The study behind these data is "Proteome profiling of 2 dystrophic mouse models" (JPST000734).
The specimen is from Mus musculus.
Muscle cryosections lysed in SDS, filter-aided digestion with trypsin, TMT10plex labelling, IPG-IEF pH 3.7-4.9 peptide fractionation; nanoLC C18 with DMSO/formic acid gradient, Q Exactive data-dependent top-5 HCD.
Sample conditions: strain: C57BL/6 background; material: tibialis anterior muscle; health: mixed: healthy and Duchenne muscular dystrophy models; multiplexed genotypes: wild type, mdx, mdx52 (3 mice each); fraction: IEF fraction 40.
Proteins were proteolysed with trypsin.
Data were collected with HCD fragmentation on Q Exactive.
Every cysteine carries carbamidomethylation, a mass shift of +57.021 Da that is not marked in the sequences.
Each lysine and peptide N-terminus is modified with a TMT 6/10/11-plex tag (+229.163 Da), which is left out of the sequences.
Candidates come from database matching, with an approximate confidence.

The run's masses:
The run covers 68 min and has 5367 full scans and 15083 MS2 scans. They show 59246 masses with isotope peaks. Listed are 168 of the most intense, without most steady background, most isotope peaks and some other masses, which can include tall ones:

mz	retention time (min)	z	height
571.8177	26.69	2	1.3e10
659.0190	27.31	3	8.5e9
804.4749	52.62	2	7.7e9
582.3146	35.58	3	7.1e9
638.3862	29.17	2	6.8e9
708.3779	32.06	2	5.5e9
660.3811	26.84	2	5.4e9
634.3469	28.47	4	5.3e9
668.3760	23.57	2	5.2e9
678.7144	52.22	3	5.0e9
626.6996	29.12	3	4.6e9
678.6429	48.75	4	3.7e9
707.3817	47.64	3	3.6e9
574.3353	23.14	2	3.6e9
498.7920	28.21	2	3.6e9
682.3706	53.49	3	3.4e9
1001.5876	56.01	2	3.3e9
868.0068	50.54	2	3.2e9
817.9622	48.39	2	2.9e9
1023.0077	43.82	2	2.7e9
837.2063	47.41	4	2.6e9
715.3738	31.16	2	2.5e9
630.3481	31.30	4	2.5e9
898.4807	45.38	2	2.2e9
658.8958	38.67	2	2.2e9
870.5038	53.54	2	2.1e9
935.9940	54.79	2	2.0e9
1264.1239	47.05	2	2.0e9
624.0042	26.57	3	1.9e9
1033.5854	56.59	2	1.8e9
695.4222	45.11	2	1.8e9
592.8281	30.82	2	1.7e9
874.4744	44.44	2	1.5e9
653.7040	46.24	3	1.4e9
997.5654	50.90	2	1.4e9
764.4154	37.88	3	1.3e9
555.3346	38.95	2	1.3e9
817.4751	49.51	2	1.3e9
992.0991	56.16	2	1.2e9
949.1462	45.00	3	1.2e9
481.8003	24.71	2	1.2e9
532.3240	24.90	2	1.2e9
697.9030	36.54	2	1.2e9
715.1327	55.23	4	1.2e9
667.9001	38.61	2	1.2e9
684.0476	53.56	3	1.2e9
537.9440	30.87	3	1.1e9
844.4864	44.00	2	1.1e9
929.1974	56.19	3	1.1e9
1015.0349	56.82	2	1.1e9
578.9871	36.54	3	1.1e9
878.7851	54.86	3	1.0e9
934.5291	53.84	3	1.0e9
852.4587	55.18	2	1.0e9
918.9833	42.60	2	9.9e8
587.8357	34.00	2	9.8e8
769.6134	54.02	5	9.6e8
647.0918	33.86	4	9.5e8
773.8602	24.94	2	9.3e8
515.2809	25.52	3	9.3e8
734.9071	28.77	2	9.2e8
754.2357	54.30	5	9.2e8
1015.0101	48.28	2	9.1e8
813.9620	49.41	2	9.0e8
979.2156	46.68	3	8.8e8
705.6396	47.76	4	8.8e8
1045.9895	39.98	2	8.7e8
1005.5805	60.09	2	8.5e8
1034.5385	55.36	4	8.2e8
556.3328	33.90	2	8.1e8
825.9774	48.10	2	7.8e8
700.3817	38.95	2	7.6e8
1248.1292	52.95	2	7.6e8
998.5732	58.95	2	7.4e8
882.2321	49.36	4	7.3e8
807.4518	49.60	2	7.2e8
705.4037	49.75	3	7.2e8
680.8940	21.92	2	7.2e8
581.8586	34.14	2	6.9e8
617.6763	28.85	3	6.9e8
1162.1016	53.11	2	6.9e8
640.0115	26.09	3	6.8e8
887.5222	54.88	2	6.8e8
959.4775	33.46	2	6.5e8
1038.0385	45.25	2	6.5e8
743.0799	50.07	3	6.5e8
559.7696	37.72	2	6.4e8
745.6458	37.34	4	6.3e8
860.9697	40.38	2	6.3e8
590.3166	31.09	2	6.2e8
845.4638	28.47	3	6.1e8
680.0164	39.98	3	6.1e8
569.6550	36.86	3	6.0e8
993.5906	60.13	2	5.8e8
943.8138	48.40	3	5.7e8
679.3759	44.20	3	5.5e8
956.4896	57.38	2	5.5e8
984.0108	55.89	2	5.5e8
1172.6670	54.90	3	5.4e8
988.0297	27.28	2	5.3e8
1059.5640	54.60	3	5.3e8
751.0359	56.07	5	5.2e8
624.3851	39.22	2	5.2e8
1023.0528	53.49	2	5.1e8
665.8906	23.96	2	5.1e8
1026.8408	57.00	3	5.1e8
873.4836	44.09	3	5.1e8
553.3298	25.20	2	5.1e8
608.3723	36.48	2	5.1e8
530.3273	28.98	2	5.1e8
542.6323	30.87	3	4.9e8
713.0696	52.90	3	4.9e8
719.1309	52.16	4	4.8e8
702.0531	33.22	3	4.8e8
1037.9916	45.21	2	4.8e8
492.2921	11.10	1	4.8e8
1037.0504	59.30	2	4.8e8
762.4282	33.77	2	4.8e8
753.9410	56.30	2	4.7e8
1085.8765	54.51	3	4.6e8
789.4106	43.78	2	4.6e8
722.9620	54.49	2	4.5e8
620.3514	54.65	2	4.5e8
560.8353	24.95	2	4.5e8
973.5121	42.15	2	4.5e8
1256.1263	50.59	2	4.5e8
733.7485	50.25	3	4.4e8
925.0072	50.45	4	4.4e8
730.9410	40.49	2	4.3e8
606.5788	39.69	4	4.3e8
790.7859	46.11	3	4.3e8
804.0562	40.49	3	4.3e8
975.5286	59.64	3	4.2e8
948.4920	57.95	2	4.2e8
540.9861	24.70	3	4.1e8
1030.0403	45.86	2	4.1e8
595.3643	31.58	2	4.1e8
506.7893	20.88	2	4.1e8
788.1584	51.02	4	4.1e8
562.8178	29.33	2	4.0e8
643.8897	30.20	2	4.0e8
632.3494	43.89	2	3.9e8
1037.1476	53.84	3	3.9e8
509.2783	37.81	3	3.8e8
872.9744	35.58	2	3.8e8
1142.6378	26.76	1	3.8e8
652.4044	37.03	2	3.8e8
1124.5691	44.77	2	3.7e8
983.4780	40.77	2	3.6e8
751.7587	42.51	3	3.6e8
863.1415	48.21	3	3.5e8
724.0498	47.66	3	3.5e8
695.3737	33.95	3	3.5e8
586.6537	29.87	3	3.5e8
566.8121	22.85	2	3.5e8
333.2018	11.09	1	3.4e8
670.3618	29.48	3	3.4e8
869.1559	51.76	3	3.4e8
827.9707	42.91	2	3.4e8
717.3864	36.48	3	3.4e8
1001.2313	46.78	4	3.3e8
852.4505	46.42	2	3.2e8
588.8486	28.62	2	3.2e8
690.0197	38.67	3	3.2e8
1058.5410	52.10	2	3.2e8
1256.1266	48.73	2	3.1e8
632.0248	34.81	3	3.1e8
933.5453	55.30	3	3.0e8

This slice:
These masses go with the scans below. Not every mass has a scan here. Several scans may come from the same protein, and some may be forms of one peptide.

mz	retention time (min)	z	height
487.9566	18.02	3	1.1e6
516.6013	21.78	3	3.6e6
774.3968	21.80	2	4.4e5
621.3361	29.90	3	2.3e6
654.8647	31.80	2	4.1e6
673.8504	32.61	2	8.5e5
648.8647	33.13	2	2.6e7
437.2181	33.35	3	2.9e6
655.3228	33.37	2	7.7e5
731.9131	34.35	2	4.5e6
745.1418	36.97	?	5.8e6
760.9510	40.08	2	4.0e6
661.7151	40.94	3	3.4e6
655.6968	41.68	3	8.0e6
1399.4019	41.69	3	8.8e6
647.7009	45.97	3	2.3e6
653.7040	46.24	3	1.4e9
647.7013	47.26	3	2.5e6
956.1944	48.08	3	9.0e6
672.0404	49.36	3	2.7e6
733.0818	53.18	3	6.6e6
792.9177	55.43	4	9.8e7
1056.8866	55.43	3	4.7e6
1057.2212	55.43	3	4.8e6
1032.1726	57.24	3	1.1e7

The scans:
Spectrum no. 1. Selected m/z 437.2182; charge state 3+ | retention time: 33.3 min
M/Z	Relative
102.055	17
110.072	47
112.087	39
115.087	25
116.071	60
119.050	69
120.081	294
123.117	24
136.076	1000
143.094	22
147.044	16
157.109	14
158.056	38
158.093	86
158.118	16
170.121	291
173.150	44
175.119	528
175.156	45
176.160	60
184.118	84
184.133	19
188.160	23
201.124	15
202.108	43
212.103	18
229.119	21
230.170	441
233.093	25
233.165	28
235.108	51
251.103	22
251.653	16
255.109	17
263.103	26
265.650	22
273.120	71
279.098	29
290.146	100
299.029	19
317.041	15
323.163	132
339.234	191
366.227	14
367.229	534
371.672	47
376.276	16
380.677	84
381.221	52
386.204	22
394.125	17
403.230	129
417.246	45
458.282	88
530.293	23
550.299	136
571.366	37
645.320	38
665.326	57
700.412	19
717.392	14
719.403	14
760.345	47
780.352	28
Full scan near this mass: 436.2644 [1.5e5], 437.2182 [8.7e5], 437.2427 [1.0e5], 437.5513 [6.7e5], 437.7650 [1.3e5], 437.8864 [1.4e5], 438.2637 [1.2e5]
Peak labels: imm H (110.072) | imm R-NH3 (112.087) | imm F (120.081) | imm Y (136.076) | y1-H2O (157.109) | y1-NH3 (158.093) | y1 (175.119) | b1²⁺ (184.118) | internal LD-CO (201.124) | internal LD (229.119) | intact tag (230.170) | internal DF-CO (235.108) | internal YD-CO (251.103) | internal DF (263.103) | b2²⁺ (265.650) | y2-NH3 (273.120) | internal YD (279.098) | y2 (290.146) | b3²⁺ (323.163) | a1 (339.234) | b1 (367.229) | b4-H2O²⁺ (371.672) | b4²⁺ (380.677) | y3-NH3 (386.204) | internal YDD (394.125) | y3 (403.230) | b2 (530.293) | y4 (550.299) | b3 (645.320) | y5 (665.326) | b4 (760.345) | y6 (780.352)
ID: HYDDFLDR
Conf.: 99%
Other possibilities: none
From: DNA polymerase lambda (Poll, Q9QXE2)

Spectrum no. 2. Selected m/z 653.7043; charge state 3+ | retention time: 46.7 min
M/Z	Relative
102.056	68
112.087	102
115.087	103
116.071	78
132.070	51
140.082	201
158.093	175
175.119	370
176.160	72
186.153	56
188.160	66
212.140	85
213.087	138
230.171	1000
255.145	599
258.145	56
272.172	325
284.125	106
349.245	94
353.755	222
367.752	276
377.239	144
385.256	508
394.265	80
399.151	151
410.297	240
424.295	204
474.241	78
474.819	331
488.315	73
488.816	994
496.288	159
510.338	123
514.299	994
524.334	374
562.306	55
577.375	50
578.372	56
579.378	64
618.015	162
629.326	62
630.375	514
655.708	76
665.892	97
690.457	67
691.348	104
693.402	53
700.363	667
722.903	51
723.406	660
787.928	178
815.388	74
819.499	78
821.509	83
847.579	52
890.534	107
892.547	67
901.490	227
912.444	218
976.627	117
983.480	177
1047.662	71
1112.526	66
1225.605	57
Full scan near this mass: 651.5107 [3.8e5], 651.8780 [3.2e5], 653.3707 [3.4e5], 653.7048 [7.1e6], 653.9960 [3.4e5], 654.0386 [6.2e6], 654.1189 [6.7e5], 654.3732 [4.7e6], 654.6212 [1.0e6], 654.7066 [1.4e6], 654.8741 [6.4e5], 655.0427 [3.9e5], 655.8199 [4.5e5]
Peak labels: imm E (102.056) | imm R-NH3 (112.087) | y1-NH3 (158.093) | y1 (175.119) | internal PD (213.087) | intact tag (230.171) | y2-NH3 (255.145) | y2 (272.172) | internal APD (284.125) | a1 (349.245) | b2²⁺ (367.752) | b1 (377.239) | y3 (385.256) | internal PDAD (399.151) | b3²⁺ (424.295) | b4²⁺ (488.816) | y4-H2O (496.288) | y4 (514.299) | b5²⁺ (524.334) | y5 (629.326) | b7²⁺ (630.375) | b8²⁺ (665.892) | y6 (700.363) | b9²⁺ (723.406) | b10²⁺ (787.928) | y7 (815.388) | b3 (847.579) | y8 (912.444) | b4 (976.627) | y9 (983.480) | b5 (1047.662) | y10 (1112.526) | y11 (1225.605)
ID: FKLEAPDADELPR
Conf.: 99%
Other possibilities: none
From: Aconitate hydratase, mitochondrial (Aco2, Q99KI0)

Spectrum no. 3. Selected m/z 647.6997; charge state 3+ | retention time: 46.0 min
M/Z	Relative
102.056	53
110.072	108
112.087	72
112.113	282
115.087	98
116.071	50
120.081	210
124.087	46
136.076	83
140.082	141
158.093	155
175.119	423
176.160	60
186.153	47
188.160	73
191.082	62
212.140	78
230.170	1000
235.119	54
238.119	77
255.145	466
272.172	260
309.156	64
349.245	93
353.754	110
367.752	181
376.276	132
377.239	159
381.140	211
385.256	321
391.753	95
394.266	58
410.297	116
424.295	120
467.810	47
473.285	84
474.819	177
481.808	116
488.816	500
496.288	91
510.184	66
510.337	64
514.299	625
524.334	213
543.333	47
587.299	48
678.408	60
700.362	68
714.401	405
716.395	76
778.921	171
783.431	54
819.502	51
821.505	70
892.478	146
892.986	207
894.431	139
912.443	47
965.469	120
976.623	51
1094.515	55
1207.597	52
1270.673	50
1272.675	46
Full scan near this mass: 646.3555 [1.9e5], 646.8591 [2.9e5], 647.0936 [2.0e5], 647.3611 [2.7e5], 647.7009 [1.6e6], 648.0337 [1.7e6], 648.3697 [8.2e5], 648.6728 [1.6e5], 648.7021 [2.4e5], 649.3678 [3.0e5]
Compared with scan 2, the neutral mass is about 18.01 Da lighter. Recurring here: scan 2's b4, b4²⁺, b5²⁺, y1, y2, y3, y4 and y6. Shifted by that mass, divided by the ion's charge: scan 2's b9²⁺ to 714.401, b10²⁺ to 778.921, y8 to 894.431, y9 to 965.469, y10 to 1094.515.
Peak labels: imm E (102.056) | imm R-NH3 (112.087) | imm F (120.081) | y1-NH3 (158.093) | y1 (175.119) | intact tag (230.170) | y2-NH3 (255.145) | y2 (272.172) | a1 (349.245) | b2²⁺ (367.752) | b1 (377.239) | internal PD(-18.01)AD (381.140) | y3 (385.256) | b3²⁺ (424.295) | b4²⁺ (488.816) | y4-H2O (496.288) | internal PD(-18.01)ADE (510.184) | y4 (514.299) | b5²⁺ (524.334) | y6 (700.362) | b9²⁺ (714.401) | b10²⁺ (778.921) | y8 (894.431) | y9 (965.469) | b4 (976.623) | y10 (1094.515) | y11 (1207.597)
ID: FKLEAPD(-18.01)ADELPR
Conf.: 85%
Other possibilities: another sequence or form [15%]
From: Aconitate hydratase, mitochondrial (Aco2, Q99KI0)

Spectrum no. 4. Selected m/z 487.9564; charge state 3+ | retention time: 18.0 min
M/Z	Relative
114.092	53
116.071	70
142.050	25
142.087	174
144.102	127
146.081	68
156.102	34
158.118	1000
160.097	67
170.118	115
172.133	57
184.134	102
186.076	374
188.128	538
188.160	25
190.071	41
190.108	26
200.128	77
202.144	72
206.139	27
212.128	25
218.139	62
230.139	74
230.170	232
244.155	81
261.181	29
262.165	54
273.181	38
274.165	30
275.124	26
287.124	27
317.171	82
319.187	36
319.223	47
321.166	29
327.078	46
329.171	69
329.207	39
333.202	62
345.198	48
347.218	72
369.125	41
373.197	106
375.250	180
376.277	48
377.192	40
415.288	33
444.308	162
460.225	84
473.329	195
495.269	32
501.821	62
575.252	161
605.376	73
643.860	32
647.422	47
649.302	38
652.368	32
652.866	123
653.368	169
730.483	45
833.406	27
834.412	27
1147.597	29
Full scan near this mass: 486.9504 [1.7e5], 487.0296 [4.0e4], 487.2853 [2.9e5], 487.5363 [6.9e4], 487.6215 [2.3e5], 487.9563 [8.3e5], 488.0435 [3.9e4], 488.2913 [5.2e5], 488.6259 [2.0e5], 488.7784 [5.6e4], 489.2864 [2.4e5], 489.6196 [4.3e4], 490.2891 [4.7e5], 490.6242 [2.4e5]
Peak labels: intact tag (230.170) | b1 (345.198) | y1 (376.277) | y4²⁺ (444.308) | b2 (460.225) | y2 (473.329) | b5²⁺ (495.269) | y5²⁺ (501.821) | b3 (575.252)
ID: DDDGKPK
Conf.: 90%
Other possibilities: none
From: S phase cyclin A-associated protein in the ER (Scaper, F8VQ70)

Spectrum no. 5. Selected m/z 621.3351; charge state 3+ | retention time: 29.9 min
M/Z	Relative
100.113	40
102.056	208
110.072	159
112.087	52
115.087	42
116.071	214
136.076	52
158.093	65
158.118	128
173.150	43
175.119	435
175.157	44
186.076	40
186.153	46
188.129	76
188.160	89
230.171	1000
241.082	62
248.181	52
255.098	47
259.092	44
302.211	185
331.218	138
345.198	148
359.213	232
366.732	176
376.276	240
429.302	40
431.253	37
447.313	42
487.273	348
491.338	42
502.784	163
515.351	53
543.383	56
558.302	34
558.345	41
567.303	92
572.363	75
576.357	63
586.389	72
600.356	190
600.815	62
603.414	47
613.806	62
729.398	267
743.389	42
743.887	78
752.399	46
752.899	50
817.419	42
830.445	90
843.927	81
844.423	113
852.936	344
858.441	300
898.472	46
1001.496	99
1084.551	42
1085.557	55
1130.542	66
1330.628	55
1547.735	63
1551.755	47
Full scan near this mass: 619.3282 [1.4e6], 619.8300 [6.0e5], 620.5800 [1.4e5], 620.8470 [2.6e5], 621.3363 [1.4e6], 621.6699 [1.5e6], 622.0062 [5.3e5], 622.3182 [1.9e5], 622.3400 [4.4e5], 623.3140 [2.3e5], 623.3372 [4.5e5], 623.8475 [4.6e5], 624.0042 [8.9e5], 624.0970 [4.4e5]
Peak labels: imm E (102.056) | imm R-NH3 (112.087) | y1-NH3 (158.093) | y1 (175.119) | intact tag (230.171) | internal EE-H2O (241.082) | internal EE (259.092) | y3²⁺ (302.211) | a1 (331.218) | b1 (359.213) | y4²⁺ (366.732) | internal AK (429.302) | y5²⁺ (431.253) | b2 (487.273) | y6²⁺ (502.784) | y2-NH3 (515.351) | y7-H2O²⁺ (558.302) | internal EAK (558.345) | y7²⁺ (567.303) | a3 (572.363) | y3-NH3 (586.389) | b3 (600.356) | y3 (603.414) | b4 (729.398) | y10-H2O²⁺ (743.389) | y10-NH3²⁺ (743.887) | y10²⁺ (752.399) | y10²⁺+i (752.899) | a5 (830.445) | b5 (858.441) | b6 (1001.496) | b7 (1130.542) | b9 (1330.628)
ID: EQLEEE(+14.02)EEAKR
Conf.: 85%
Other possibilities: another sequence or form [15%]
From: Myosin-9 (Myh9, Q8VDD5)

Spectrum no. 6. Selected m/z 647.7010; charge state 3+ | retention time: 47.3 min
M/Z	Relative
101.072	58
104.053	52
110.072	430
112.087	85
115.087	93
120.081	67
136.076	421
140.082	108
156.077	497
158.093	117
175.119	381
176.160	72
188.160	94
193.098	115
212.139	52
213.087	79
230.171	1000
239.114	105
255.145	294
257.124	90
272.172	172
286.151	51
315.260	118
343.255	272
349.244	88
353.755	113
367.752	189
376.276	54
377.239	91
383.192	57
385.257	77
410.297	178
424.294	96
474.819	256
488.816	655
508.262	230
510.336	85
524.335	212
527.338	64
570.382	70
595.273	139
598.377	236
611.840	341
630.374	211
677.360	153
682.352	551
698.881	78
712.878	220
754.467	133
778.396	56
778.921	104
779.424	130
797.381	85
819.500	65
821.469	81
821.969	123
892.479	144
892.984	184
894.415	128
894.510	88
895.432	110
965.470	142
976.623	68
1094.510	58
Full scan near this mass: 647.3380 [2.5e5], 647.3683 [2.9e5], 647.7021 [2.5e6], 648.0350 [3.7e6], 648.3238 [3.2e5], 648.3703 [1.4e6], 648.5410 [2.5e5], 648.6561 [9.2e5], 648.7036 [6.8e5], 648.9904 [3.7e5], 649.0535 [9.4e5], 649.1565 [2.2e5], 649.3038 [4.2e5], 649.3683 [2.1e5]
Same precursor as scan 3. A modification may sit on another residue here, which would move the fragments between the two sites. Shared peaks include that scan's b4²⁺, b5²⁺, b10²⁺, y1, y2, y3, y9 and y10.
Peak labels: imm R-NH3 (112.087) | imm F (120.081) | y1-NH3 (158.093) | y1 (175.119) | intact tag (230.171) | y2-NH3 (255.145) | y2 (272.172) | a1 (349.244) | b2²⁺ (367.752) | b1 (377.239) | y3 (385.257) | b3²⁺ (424.294) | b4²⁺ (488.816) | b5²⁺ (524.335) | b7²⁺ (630.374) | y6 (682.352) | b10²⁺ (778.921) | b10²⁺+i (779.424) | y7 (797.381) | y9 (965.470) | b4 (976.623) | y10 (1094.510)
ID: FKLEAPDAD(-18.01)ELPR
Conf.: 75%
Other possibilities: FKLEAPDADE(-18.01)LPR [10%]
From: Aconitate hydratase, mitochondrial (Aco2, Q99KI0)

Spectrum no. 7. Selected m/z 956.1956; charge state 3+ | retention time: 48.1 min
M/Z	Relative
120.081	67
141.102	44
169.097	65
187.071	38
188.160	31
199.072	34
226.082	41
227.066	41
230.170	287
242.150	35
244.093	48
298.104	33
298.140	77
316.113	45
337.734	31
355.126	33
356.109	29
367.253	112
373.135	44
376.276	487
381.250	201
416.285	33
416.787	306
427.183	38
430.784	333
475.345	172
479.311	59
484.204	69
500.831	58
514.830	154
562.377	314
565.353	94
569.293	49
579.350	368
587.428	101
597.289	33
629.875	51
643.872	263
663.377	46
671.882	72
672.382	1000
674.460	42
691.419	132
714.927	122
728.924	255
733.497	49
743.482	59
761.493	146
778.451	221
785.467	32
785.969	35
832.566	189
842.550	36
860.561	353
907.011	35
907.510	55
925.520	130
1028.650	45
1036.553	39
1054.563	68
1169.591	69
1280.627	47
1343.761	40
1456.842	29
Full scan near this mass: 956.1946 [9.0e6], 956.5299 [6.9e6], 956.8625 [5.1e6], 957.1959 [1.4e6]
Peak labels: imm F (120.081) | internal PA-CO (141.102) | internal PA (169.097) | internal EG (187.071) | intact tag (230.170) | internal IQ (242.150) | internal QD (244.093) | internal EEG-H2O (298.104) | internal PAE (298.140) | internal EEG (316.113) | b2²⁺ (337.734) | internal QDE-H2O (355.126) | internal QDE (373.135) | y1 (376.276) | b3²⁺ (381.250) | internal PAEE (427.183) | b4²⁺ (430.784) | y2 (475.345) | b5²⁺ (479.311) | internal PAEEG (484.204) | b6²⁺ (514.830) | y3 (562.377) | b7²⁺ (579.350) | b1 (587.428) | internal PAEEGL (597.289) | b8²⁺ (643.872) | b9-H2O²⁺ (663.377) | b9²⁺ (672.382) | b2 (674.460) | y4 (691.419) | b10²⁺ (728.924) | a3 (733.497) | b3-H2O (743.482) | b3 (761.493) | y5 (778.451) | b11²⁺ (785.467) | b11²⁺+i (785.969) | a4 (832.566) | b4-H2O (842.550) | b4 (860.561) | b13²⁺ (907.011) | y6-H2O (907.510) | y6 (925.520) | b6 (1028.650) | y7-H2O (1036.553) | y7 (1054.563) | y8 (1169.591) | y9-NH3 (1280.627) | b9 (1343.761) | b10 (1456.842)
ID: KSSVPAEEGLIQDEFSESVK
Conf.: 99%
Other possibilities: none
From: Leucyl-cystinyl aminopeptidase (Lnpep, Q8C129)

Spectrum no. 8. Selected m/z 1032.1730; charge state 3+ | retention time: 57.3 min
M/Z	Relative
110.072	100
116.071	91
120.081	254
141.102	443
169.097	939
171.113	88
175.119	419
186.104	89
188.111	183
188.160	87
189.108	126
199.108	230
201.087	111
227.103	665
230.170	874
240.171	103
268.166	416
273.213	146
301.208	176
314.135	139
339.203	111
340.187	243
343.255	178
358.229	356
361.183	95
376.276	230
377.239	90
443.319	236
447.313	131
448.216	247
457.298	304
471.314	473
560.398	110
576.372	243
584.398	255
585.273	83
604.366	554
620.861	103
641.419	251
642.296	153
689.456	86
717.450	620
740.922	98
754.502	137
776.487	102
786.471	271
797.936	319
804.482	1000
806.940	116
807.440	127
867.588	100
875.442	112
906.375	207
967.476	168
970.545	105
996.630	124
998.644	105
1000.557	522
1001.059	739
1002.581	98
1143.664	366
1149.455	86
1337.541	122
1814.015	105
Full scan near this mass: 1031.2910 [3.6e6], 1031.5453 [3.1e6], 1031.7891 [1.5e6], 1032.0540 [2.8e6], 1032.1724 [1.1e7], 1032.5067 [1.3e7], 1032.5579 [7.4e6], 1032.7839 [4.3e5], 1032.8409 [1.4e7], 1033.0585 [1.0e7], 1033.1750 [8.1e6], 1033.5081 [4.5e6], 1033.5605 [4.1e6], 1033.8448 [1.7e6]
Peak labels: imm H (110.072) | imm F (120.081) | y1 (175.119) | intact tag (230.170) | internal PAV (268.166) | internal SPE (314.135) | internal PAVA (339.203) | internal PEL (340.187) | b1 (343.255) | y3 (361.183) | y4 (448.216) | b2 (457.298) | a3 (576.372) | y5 (585.273) | b3 (604.366) | y6 (642.296) | a4 (689.456) | b4 (717.450) | a5 (776.487) | b5-H2O (786.471) | b5 (804.482) | y8 (906.375) | b8 (1143.664) | y10 (1149.455) | y12 (1337.541)
ID: LNFLSPELPAVAEFSTNETM(+31.99)GHSADR
Conf.: 90%
Other possibilities: none
From: Trifunctional enzyme subunit beta, mitochondrial (Hadhb, Q99JY0)

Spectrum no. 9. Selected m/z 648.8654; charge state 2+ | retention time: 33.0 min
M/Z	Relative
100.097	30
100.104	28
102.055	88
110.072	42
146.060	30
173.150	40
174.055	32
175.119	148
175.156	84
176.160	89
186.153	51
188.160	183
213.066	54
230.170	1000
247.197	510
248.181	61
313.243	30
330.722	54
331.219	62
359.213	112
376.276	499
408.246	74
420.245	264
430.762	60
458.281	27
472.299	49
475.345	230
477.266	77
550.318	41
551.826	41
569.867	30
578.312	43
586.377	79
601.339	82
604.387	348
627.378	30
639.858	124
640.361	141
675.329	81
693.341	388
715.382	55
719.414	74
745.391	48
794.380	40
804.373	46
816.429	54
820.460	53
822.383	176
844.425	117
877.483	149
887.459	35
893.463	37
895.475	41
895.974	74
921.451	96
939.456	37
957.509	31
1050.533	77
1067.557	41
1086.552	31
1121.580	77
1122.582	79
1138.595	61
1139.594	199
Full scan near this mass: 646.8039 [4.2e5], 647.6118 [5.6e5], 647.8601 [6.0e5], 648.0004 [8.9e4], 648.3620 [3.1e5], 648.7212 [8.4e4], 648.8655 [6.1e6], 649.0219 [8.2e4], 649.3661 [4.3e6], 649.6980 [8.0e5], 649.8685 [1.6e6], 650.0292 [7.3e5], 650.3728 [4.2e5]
Peak labels: imm E (102.055) | intact tag (230.170) | y1 (376.276) | b1 (420.245) | y2 (475.345) | b2 (477.266) | a3 (550.318) | b3 (578.312) | y3-H2O (586.377) | y3 (604.387) | prec-H2O²⁺ (639.858) | prec-H2O²⁺+i (640.361) | b4-H2O (675.329) | b4 (693.341) | y4 (719.414) | b5-H2O (804.373) | y5 (820.460) | b5 (822.383) | y6 (877.483) | a6 (893.463) | b6 (921.451)
ID: W(+3.99)GTDEVK
Conf.: 90%
Other possibilities: none
From: Annexin A4 (Anxa4, P97429)

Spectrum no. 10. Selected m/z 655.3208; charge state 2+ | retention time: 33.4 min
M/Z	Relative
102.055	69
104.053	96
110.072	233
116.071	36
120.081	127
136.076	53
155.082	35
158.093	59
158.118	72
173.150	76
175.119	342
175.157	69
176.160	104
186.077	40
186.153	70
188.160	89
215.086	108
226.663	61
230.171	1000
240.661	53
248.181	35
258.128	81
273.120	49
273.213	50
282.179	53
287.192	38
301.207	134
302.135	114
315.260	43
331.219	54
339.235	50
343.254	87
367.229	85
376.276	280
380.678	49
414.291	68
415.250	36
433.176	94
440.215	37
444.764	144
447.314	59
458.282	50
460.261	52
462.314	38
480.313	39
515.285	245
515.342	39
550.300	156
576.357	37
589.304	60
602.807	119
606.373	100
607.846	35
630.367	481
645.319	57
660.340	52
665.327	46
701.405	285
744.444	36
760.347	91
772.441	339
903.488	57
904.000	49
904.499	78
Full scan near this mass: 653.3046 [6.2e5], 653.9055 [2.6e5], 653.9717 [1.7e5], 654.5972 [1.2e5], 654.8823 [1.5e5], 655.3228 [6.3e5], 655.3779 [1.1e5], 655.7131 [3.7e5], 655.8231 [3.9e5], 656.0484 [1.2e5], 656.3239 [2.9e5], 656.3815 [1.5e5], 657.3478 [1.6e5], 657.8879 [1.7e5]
The same neutral mass as scan 1, in a different charge state and at about the same time. Shared peaks include scan 1's b1, b3, b4, b4²⁺, y1, y4 and y5.
Peak labels: imm H (110.072) | imm F (120.081) | imm Y (136.076) | y1-NH3 (158.093) | y1 (175.119) | intact tag (230.171) | y2-NH3 (273.120) | a1 (339.235) | b1 (367.229) | b4²⁺ (380.678) | y4 (550.300) | b3 (645.319) | y5 (665.327) | b4 (760.347)
ID: HYDDFLDR
Conf.: 95%
Other possibilities: none
From: DNA polymerase lambda (Poll, Q9QXE2)

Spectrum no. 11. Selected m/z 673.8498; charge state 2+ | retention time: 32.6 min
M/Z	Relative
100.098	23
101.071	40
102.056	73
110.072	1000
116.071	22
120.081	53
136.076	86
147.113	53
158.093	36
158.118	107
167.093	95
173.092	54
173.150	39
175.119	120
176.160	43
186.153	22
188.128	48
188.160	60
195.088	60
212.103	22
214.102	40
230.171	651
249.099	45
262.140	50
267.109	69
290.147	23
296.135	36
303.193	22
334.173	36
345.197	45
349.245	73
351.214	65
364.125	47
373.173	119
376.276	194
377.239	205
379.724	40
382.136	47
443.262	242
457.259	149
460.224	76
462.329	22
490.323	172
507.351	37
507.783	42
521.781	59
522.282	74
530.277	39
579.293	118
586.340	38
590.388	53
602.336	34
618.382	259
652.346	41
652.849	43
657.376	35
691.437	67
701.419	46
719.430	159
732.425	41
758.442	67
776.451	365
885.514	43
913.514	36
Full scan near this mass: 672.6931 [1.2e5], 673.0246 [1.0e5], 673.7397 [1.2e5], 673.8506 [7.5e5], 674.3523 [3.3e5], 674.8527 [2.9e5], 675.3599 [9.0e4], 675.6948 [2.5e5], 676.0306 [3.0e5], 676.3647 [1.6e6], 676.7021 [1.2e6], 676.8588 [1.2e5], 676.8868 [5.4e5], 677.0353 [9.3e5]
Peak labels: -
ID: unknown

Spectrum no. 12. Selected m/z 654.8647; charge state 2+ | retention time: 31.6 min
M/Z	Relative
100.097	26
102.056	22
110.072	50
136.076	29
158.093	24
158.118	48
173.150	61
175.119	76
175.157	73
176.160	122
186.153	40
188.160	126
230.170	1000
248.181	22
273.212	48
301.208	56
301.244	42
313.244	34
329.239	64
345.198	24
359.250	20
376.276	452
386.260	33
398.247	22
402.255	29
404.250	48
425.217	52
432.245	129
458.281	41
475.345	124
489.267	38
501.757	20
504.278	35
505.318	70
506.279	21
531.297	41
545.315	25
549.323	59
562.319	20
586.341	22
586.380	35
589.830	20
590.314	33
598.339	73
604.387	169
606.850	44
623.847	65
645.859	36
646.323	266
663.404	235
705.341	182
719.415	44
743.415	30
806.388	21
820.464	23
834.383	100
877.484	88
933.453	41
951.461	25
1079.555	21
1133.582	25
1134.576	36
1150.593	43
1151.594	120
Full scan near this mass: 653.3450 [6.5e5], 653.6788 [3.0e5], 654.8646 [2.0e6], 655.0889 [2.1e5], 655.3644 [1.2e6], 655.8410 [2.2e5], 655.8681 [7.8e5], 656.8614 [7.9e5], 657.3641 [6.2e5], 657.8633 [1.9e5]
Against scan 9, the neutral mass is about 12.00 Da heavier. Recurring here: that scan's y1, y2, y3, y4, y5 and y6. Shifted by that mass: scan 9's b1 to 432.245, b2 to 489.267, b3 to 590.314, b4 to 705.341, b5 to 834.383.
Peak labels: imm E (102.056) | intact tag (230.170) | y1-NH3 (359.250) | y1 (376.276) | a1 (404.250) | b1 (432.245) | y2 (475.345) | b2 (489.267) | a3 (562.319) | y3-H2O (586.380) | b3 (590.314) | y3 (604.387) | prec-H2O²⁺ (645.859) | b4 (705.341) | y4 (719.415) | a5 (806.388) | y5 (820.464) | b5 (834.383) | y6 (877.484) | b6 (933.453)
ID: W(+15.99)GTDEVK
Conf.: 90%
Other possibilities: none
From: Annexin A4 (Anxa4, P97429)

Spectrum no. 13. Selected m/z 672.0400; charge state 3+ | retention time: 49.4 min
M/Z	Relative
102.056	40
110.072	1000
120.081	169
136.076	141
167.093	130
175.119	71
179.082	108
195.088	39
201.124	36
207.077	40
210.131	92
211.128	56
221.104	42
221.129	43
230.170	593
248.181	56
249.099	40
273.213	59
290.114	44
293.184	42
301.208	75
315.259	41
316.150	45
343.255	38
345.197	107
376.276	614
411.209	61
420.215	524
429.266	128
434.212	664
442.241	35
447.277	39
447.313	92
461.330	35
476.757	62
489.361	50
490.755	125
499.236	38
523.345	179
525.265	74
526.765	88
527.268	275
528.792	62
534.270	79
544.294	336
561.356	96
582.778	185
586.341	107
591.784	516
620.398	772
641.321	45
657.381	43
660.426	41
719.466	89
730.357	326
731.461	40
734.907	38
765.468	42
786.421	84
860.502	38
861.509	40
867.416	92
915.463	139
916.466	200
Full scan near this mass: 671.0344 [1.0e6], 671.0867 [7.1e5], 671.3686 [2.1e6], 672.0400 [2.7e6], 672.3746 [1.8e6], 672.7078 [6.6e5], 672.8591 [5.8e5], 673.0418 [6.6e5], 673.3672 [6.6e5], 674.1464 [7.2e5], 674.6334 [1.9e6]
Peak labels: imm E (102.056) | imm H (110.072) | imm F (120.081) | internal GH-CO (167.093) | internal GH (195.088) | internal LS (201.124) | intact tag (230.170) | a1 (273.213) | b1 (301.208) | internal LSD (316.150) | y1 (376.276) | b2 (429.266) | b6²⁺ (434.212) | b7²⁺ (490.755) | y2 (523.345) | b8-H2O²⁺ (525.265) | b3-NH3 (527.268) | b8²⁺ (534.270) | b3 (544.294) | b9-H2O²⁺ (582.778) | b9²⁺ (591.784) | y3 (620.398) | y4 (719.466) | b5 (730.357) | b6 (867.416)
ID: AQDEGHLSDIVPFK
Conf.: 99%
Other possibilities: none
From: Trifunctional enzyme subunit beta, mitochondrial (Hadhb, Q99JY0)

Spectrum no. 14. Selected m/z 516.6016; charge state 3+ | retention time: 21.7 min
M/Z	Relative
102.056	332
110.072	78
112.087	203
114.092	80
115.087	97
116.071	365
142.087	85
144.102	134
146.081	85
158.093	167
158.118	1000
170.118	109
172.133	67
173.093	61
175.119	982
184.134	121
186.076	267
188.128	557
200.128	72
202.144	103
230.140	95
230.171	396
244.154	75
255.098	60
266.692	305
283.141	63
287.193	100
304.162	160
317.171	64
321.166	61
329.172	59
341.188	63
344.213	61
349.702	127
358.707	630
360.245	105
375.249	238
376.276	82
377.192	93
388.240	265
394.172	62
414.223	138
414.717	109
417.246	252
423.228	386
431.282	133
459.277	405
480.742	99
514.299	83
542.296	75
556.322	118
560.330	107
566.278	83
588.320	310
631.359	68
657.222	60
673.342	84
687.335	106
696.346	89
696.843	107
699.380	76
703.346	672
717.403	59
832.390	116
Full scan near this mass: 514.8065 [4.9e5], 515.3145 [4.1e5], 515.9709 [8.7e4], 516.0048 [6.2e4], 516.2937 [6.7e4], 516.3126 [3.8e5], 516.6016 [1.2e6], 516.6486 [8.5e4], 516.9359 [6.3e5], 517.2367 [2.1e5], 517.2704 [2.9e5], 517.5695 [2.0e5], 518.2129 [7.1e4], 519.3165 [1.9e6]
Peak labels: imm E (102.056) | imm R-NH3 (112.087) | y1-NH3 (158.093) | internal TA (173.093) | y1 (175.119) | intact tag (230.171) | b1 (287.193) | y2 (304.162) | y5-H2O²⁺ (349.702) | y5²⁺ (358.707) | a2 (360.245) | b2 (388.240) | y6-H2O²⁺ (414.223) | y6-NH3²⁺ (414.717) | y3 (417.246) | y6²⁺ (423.228) | a3 (431.282) | b3 (459.277) | y7²⁺ (480.742) | internal EE(+14.02)RL (542.296) | y4-NH3 (556.322) | b8²⁺ (566.278) | b4 (588.320) | y5-NH3 (699.380) | b5 (703.346) | b6 (832.390)
ID: GTAEDEE(+14.02)RLER
Conf.: 85%
Other possibilities: another sequence or form [15%]
From: Carnosine N-methyltransferase (Carnmt1, Q80UY1)

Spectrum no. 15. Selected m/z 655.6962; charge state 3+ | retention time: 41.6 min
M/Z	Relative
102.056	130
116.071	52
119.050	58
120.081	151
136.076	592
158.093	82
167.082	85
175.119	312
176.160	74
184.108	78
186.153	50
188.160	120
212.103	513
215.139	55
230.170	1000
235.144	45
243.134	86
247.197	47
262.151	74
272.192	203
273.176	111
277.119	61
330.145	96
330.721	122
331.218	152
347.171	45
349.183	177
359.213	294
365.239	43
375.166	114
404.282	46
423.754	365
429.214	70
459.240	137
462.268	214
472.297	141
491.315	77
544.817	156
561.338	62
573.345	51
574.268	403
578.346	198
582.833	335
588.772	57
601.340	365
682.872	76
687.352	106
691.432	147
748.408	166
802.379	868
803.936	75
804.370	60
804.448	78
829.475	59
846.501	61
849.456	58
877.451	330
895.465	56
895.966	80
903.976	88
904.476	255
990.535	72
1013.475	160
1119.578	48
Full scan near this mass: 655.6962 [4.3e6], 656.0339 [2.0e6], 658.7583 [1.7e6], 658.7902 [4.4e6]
Peak labels: imm E (102.056) | imm F (120.081) | y1-NH3 (158.093) | y1 (175.119) | intact tag (230.170) | y3²⁺ (330.721) | a1 (331.218) | b1 (359.213) | y5²⁺ (423.754) | b2 (472.297) | y7²⁺ (544.817) | a3 (573.345) | b3 (601.340) | y9²⁺ (682.872) | b4 (748.408) | y11²⁺ (803.936) | y5-NH3 (829.475) | y5 (846.501) | a5 (849.456) | b5 (877.451) | b6 (990.535) | b7 (1119.578)
ID: ELEFELEGEQKR
Conf.: 99%
Other possibilities: none
From: Myosin-3 (Myh3, P13541)

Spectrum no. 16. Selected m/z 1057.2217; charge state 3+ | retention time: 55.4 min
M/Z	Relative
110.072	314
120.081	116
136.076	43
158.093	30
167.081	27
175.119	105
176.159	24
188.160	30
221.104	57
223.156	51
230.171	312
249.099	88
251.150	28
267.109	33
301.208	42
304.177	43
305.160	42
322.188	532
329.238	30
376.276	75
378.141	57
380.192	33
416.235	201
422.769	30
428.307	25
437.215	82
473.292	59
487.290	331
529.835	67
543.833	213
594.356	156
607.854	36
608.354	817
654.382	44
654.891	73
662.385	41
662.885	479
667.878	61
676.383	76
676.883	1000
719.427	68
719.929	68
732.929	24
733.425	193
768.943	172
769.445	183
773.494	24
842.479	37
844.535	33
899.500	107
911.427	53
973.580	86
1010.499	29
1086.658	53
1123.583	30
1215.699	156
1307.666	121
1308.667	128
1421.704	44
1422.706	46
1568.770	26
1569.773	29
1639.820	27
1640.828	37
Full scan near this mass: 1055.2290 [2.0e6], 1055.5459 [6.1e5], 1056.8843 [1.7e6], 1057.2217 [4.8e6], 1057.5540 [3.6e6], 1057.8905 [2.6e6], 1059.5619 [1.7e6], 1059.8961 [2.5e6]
Peak labels: imm H (110.072) | imm F (120.081) | imm Y (136.076) | y1-NH3 (158.093) | y1 (175.119) | internal HI-CO (223.156) | intact tag (230.171) | internal EH-H2O (249.099) | internal HI (251.150) | internal EH (267.109) | b1 (301.208) | y2-H2O (304.177) | y2-NH3 (305.160) | y2 (322.188) | internal LEH (380.192) | b2 (416.235) | b4²⁺ (422.769) | y3 (437.215) | internal DK (473.292) | b5²⁺ (487.290) | b6²⁺ (543.833) | b7²⁺ (608.354) | b8-H2O²⁺ (667.878) | b8²⁺ (676.883) | b9²⁺ (733.425) | b10²⁺ (768.943) | b10²⁺+i (769.445) | b3 (773.494) | b11²⁺ (842.479) | b4 (844.535) | b12²⁺ (899.500) | y7-CH4SO (911.427) | b5 (973.580) | y8-CH4SO (1010.499) | b6 (1086.658) | y9-CH4SO (1123.583) | b7 (1215.699) | y11-CH4SO (1307.666) | y11-CH4SO+i (1308.667) | y12-CH4SO (1421.704) | y12-CH4SO+i (1422.706) | y13-CH4SO (1568.770) | y13-CH4SO+i (1569.773) | y14-CH4SO (1639.820) | y14-CH4SO+i (1640.828)
ID: ADKAELEHIAFNPSLVYLM(+15.99)DDFR with an M+1 precursor
Conf.: 90%
Other possibilities: ADKAELEHIAFNP(+15.99)SLVYLMDDFR with an M+1 precursor [5%]
From: Collagen alpha-3(VI) chain (Col6a3, E9PWQ3)

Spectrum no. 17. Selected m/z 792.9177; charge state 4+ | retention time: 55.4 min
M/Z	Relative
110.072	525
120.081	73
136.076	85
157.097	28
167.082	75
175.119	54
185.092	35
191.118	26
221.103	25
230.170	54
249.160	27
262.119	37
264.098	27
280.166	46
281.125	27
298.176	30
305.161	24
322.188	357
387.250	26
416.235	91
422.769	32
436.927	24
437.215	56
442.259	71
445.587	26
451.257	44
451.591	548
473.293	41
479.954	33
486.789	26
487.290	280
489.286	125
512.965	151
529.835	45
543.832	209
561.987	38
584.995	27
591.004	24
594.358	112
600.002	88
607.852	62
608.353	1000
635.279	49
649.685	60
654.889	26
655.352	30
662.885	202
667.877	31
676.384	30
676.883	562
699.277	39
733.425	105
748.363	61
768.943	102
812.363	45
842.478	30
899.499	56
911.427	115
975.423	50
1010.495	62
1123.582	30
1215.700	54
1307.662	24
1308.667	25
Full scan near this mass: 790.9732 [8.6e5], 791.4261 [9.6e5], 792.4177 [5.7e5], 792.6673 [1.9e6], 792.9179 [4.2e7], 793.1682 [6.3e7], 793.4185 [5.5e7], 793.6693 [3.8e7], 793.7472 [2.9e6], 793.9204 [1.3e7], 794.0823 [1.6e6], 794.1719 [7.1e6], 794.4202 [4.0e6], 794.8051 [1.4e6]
Peak labels: imm H (110.072) | imm F (120.081) | imm Y (136.076) | internal PS-CO (157.097) | internal PS-H2O (167.082) | y1 (175.119) | internal PS (185.092) | intact tag (230.170) | internal FN (262.119) | internal PSL-H2O (280.166) | internal PSL (298.176) | y2-NH3 (305.161) | y2 (322.188) | b3²⁺ (387.250) | b2 (416.235) | b4²⁺ (422.769) | y3 (437.215) | b8³⁺ (451.591) | internal DK (473.293) | b5²⁺ (487.290) | b9³⁺ (489.286) | b10³⁺ (512.965) | b6²⁺ (543.832) | b11³⁺ (561.987) | b12³⁺ (600.002) | b7²⁺ (608.353) | y5-CH4SO (635.279) | b8-H2O²⁺ (667.877) | b8²⁺ (676.883) | y5 (699.277) | b9²⁺ (733.425) | y6-CH4SO (748.363) | b10²⁺ (768.943) | y6 (812.363) | b11²⁺ (842.478) | b12²⁺ (899.499) | y7-CH4SO (911.427) | y7 (975.423) | y8-CH4SO (1010.495) | y9-CH4SO (1123.582) | b7 (1215.700) | y11-CH4SO (1307.662) | y11-CH4SO+i (1308.667)
ID: ADKAELEHIAFNPSLVYLM(+15.99)DDFR
Conf.: 99%
Other possibilities: none
From: Collagen alpha-3(VI) chain (Col6a3, E9PWQ3)

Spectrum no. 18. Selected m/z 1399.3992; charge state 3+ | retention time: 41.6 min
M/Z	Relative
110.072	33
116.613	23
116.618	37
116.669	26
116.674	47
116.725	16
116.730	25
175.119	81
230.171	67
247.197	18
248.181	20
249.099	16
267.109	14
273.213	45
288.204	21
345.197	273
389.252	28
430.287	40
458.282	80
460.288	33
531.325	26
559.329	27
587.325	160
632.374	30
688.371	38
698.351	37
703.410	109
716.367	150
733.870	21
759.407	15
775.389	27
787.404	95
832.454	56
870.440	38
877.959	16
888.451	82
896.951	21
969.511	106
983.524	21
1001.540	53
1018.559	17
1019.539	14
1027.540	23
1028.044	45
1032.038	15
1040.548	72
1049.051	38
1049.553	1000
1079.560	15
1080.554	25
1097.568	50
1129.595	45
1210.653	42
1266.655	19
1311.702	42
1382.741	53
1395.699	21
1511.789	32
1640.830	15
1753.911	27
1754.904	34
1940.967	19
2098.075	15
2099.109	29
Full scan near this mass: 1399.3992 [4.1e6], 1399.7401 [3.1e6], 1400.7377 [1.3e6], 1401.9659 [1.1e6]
Peak labels: intact tag (230.171) | a2 (430.287) | b2 (458.282) | a3 (531.325) | b3 (559.329) | y16²⁺ (1049.051) | y16²⁺+i (1049.553) | b9 (1129.595) | y10 (1382.741) | b13 (1511.789) | b19 (2098.075)
ID: VETPTTPSSPSTPTFAPAVCLLAPCYLTGDSVRDK with an M+2 precursor
Conf.: 60%
Other possibilities: QPVHLASELPSGRLFHAAAVISDAMYIFGGTVDNNIR [5%]; another sequence or form [35%]
From: Transcription elongation factor A protein 3 (Tcea3, P23881), if the peptide is right

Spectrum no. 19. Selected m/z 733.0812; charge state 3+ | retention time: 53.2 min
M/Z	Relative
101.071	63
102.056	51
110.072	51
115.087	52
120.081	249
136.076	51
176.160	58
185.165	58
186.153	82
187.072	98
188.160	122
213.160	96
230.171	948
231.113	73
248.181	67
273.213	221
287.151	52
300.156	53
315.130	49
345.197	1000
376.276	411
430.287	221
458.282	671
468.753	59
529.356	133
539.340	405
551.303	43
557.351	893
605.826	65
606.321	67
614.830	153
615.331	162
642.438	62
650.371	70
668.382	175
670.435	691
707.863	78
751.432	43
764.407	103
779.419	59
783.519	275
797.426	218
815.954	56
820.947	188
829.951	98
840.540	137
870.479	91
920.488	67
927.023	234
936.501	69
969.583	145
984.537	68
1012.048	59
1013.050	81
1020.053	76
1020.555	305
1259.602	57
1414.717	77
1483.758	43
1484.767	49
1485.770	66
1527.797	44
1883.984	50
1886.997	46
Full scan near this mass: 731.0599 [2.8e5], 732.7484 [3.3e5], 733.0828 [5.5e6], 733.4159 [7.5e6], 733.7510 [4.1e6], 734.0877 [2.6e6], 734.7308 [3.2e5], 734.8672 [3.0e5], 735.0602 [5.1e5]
Peak labels: imm Q (101.071) | imm E (102.056) | imm F (120.081) | imm Y (136.076) | internal LV-CO (185.165) | internal GE (187.072) | internal LV (213.160) | intact tag (230.171) | internal LGE (300.156) | internal GEQ (315.130) | b1 (345.197) | y1 (376.276) | a2 (430.287) | b2 (458.282) | y5-NH3²⁺ (468.753) | a3 (529.356) | y2 (539.340) | b3 (557.351) | y7-H2O²⁺ (605.826) | y7-NH3²⁺ (606.321) | y7²⁺ (614.830) | y7²⁺+i (615.331) | a4 (642.438) | y3-H2O (650.371) | y3 (668.382) | b4 (670.435) | y9²⁺ (707.863) | y10²⁺ (764.407) | y4-H2O (779.419) | b5 (783.519) | y4 (797.426) | y11²⁺ (820.947) | b12²⁺ (829.951) | b6 (840.540) | y12²⁺ (870.479) | y13²⁺ (927.023) | y5-NH3 (936.501) | b7 (969.583) | y9 (1414.717) | y10 (1527.797)
ID: DLVLLGEQFREEYK
Conf.: 99%
Other possibilities: none
From: Guanylate cyclase soluble subunit beta-1 (Gucy1b1, O54865)

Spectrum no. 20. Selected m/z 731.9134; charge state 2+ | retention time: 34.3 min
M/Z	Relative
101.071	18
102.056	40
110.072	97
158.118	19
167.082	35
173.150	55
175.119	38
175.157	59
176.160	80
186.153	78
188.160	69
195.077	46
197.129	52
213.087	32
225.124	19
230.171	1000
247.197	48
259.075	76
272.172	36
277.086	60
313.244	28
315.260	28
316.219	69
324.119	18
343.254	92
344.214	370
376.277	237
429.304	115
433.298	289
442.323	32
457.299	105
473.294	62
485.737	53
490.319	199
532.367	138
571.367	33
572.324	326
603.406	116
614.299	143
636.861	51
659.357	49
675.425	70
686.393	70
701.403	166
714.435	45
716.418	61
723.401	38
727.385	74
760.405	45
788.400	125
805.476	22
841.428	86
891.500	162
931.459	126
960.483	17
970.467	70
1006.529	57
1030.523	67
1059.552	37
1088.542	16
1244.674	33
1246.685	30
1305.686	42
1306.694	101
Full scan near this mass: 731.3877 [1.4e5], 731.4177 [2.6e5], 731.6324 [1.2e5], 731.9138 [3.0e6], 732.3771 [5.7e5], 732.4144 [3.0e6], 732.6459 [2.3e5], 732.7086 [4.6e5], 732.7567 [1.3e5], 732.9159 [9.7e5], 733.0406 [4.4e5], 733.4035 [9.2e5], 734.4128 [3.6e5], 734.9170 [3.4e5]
Peak labels: imm E (102.056) | intact tag (230.171) | a1 (316.219) | b1 (344.214) | y1 (376.277) | a2 (429.304) | y2 (433.298) | b2 (457.299) | y3 (532.367) | b3 (572.324) | b4 (659.357) | y4 (675.425) | prec-NH3²⁺ (723.401) | a5 (760.405) | b5 (788.400) | y6 (891.500) | b6 (931.459) | y7 (1006.529) | b7 (1030.523)
ID: NIDSEE(+14.02)VGK
Conf.: 90%
Other possibilities: none
From: Collagen alpha-3(VI) chain (Col6a3, E9PWQ3)

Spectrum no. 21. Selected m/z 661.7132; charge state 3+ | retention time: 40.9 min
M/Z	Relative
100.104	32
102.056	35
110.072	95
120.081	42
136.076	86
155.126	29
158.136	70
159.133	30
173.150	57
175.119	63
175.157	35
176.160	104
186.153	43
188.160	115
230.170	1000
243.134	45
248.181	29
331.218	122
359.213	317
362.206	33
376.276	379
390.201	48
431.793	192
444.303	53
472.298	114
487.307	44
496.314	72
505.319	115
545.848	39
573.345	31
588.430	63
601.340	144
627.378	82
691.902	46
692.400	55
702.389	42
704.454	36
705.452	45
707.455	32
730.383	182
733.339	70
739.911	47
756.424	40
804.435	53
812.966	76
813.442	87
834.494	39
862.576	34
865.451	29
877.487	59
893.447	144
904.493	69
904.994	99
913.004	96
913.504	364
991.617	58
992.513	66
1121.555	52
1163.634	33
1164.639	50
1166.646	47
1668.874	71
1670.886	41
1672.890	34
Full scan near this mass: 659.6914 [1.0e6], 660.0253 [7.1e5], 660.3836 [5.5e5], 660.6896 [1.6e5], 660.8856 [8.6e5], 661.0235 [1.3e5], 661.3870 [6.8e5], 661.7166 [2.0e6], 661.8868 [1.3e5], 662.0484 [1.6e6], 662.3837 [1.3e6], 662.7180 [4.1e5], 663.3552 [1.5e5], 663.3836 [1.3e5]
Peak labels: imm E (102.056) | imm Y (136.076) | intact tag (230.170) | internal LE (243.134) | a1 (331.218) | b1 (359.213) | y1 (376.276) | y3²⁺ (431.793) | a2 (444.303) | b2 (472.298) | y2-H2O (487.307) | y4²⁺ (496.314) | y2 (505.319) | y5²⁺ (545.848) | a3 (573.345) | b3 (601.340) | y6²⁺ (627.378) | y7²⁺ (691.902) | y7²⁺+i (692.400) | a4 (702.389) | b4 (730.383) | b8²⁺ (739.911) | y8²⁺ (756.424) | b9²⁺ (804.435) | y9²⁺ (812.966) | y3 (862.576) | a5 (865.451) | b5 (893.447) | y4 (991.617) | b6 (992.513) | b7 (1121.555)
ID: ELEEYVEKEK
Conf.: 99%
Other possibilities: none
From: Cleavage and polyadenylation specificity factor subunit 2 (Cpsf2, O35218)

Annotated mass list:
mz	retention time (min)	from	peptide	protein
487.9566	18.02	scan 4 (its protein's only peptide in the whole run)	DDDGKPK	Scaper (rests on one peptide)
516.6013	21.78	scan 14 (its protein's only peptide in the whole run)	GTAEDEE(+14.02)RLER	Carnmt1 (rests on one peptide)
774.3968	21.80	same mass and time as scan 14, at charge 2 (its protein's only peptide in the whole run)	GTAEDEE(+14.02)RLER	Carnmt1 (rests on one peptide)
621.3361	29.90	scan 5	EQLEEE(+14.02)EEAKR	Myh9
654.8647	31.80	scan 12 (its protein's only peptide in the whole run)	W(+15.99)GTDEVK	Anxa4 (rests on one peptide)
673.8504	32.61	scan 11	no label	-
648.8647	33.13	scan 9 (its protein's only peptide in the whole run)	W(+3.99)GTDEVK	Anxa4 (rests on one peptide)
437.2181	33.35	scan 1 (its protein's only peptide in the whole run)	HYDDFLDR	Poll (rests on one peptide)
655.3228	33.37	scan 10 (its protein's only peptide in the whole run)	HYDDFLDR	Poll (rests on one peptide)
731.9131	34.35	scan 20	NIDSEE(+14.02)VGK	Col6a3
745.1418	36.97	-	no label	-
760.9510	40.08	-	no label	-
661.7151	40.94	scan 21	ELEEYVEKEK	Cpsf2
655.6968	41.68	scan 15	ELEFELEGEQKR	Myh3
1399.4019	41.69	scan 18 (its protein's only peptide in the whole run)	VETPTTPSSPSTPTFAPAVCLLAPCYLTGDSVRDK with an M+2 precursor (uncertain)	Tcea3, if the peptide is right (rests on one peptide)
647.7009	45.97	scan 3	FKLEAPD(-18.01)ADELPR	Aco2
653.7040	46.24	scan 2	FKLEAPDADELPR	Aco2
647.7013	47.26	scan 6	FKLEAPDAD(-18.01)ELPR (site uncertain)	Aco2
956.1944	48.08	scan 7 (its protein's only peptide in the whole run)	KSSVPAEEGLIQDEFSESVK	Lnpep (rests on one peptide)
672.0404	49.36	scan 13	AQDEGHLSDIVPFK	Hadhb
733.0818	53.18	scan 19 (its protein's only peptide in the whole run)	DLVLLGEQFREEYK	Gucy1b1 (rests on one peptide)
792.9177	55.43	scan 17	ADKAELEHIAFNPSLVYLM(+15.99)DDFR	Col6a3
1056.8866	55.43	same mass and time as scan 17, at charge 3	ADKAELEHIAFNPSLVYLM(+15.99)DDFR	Col6a3
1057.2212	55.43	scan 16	ADKAELEHIAFNPSLVYLM(+15.99)DDFR with an M+1 precursor (site uncertain)	Col6a3
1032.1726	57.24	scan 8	LNFLSPELPAVAEFSTNETM(+31.99)GHSADR	Hadhb

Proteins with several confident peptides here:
- Scans 8 and 13: 2 peptides of Trifunctional enzyme subunit beta, mitochondrial (Hadhb, Q99JY0). These scans cover residues 205-230 and 256-269 of its 475 residues.
- Scans 16, 17 and 20: 2 peptides of Collagen alpha-3(VI) chain (Col6a3, E9PWQ3). These scans cover residues 780-802 and 1777-1785 of its 3284 residues.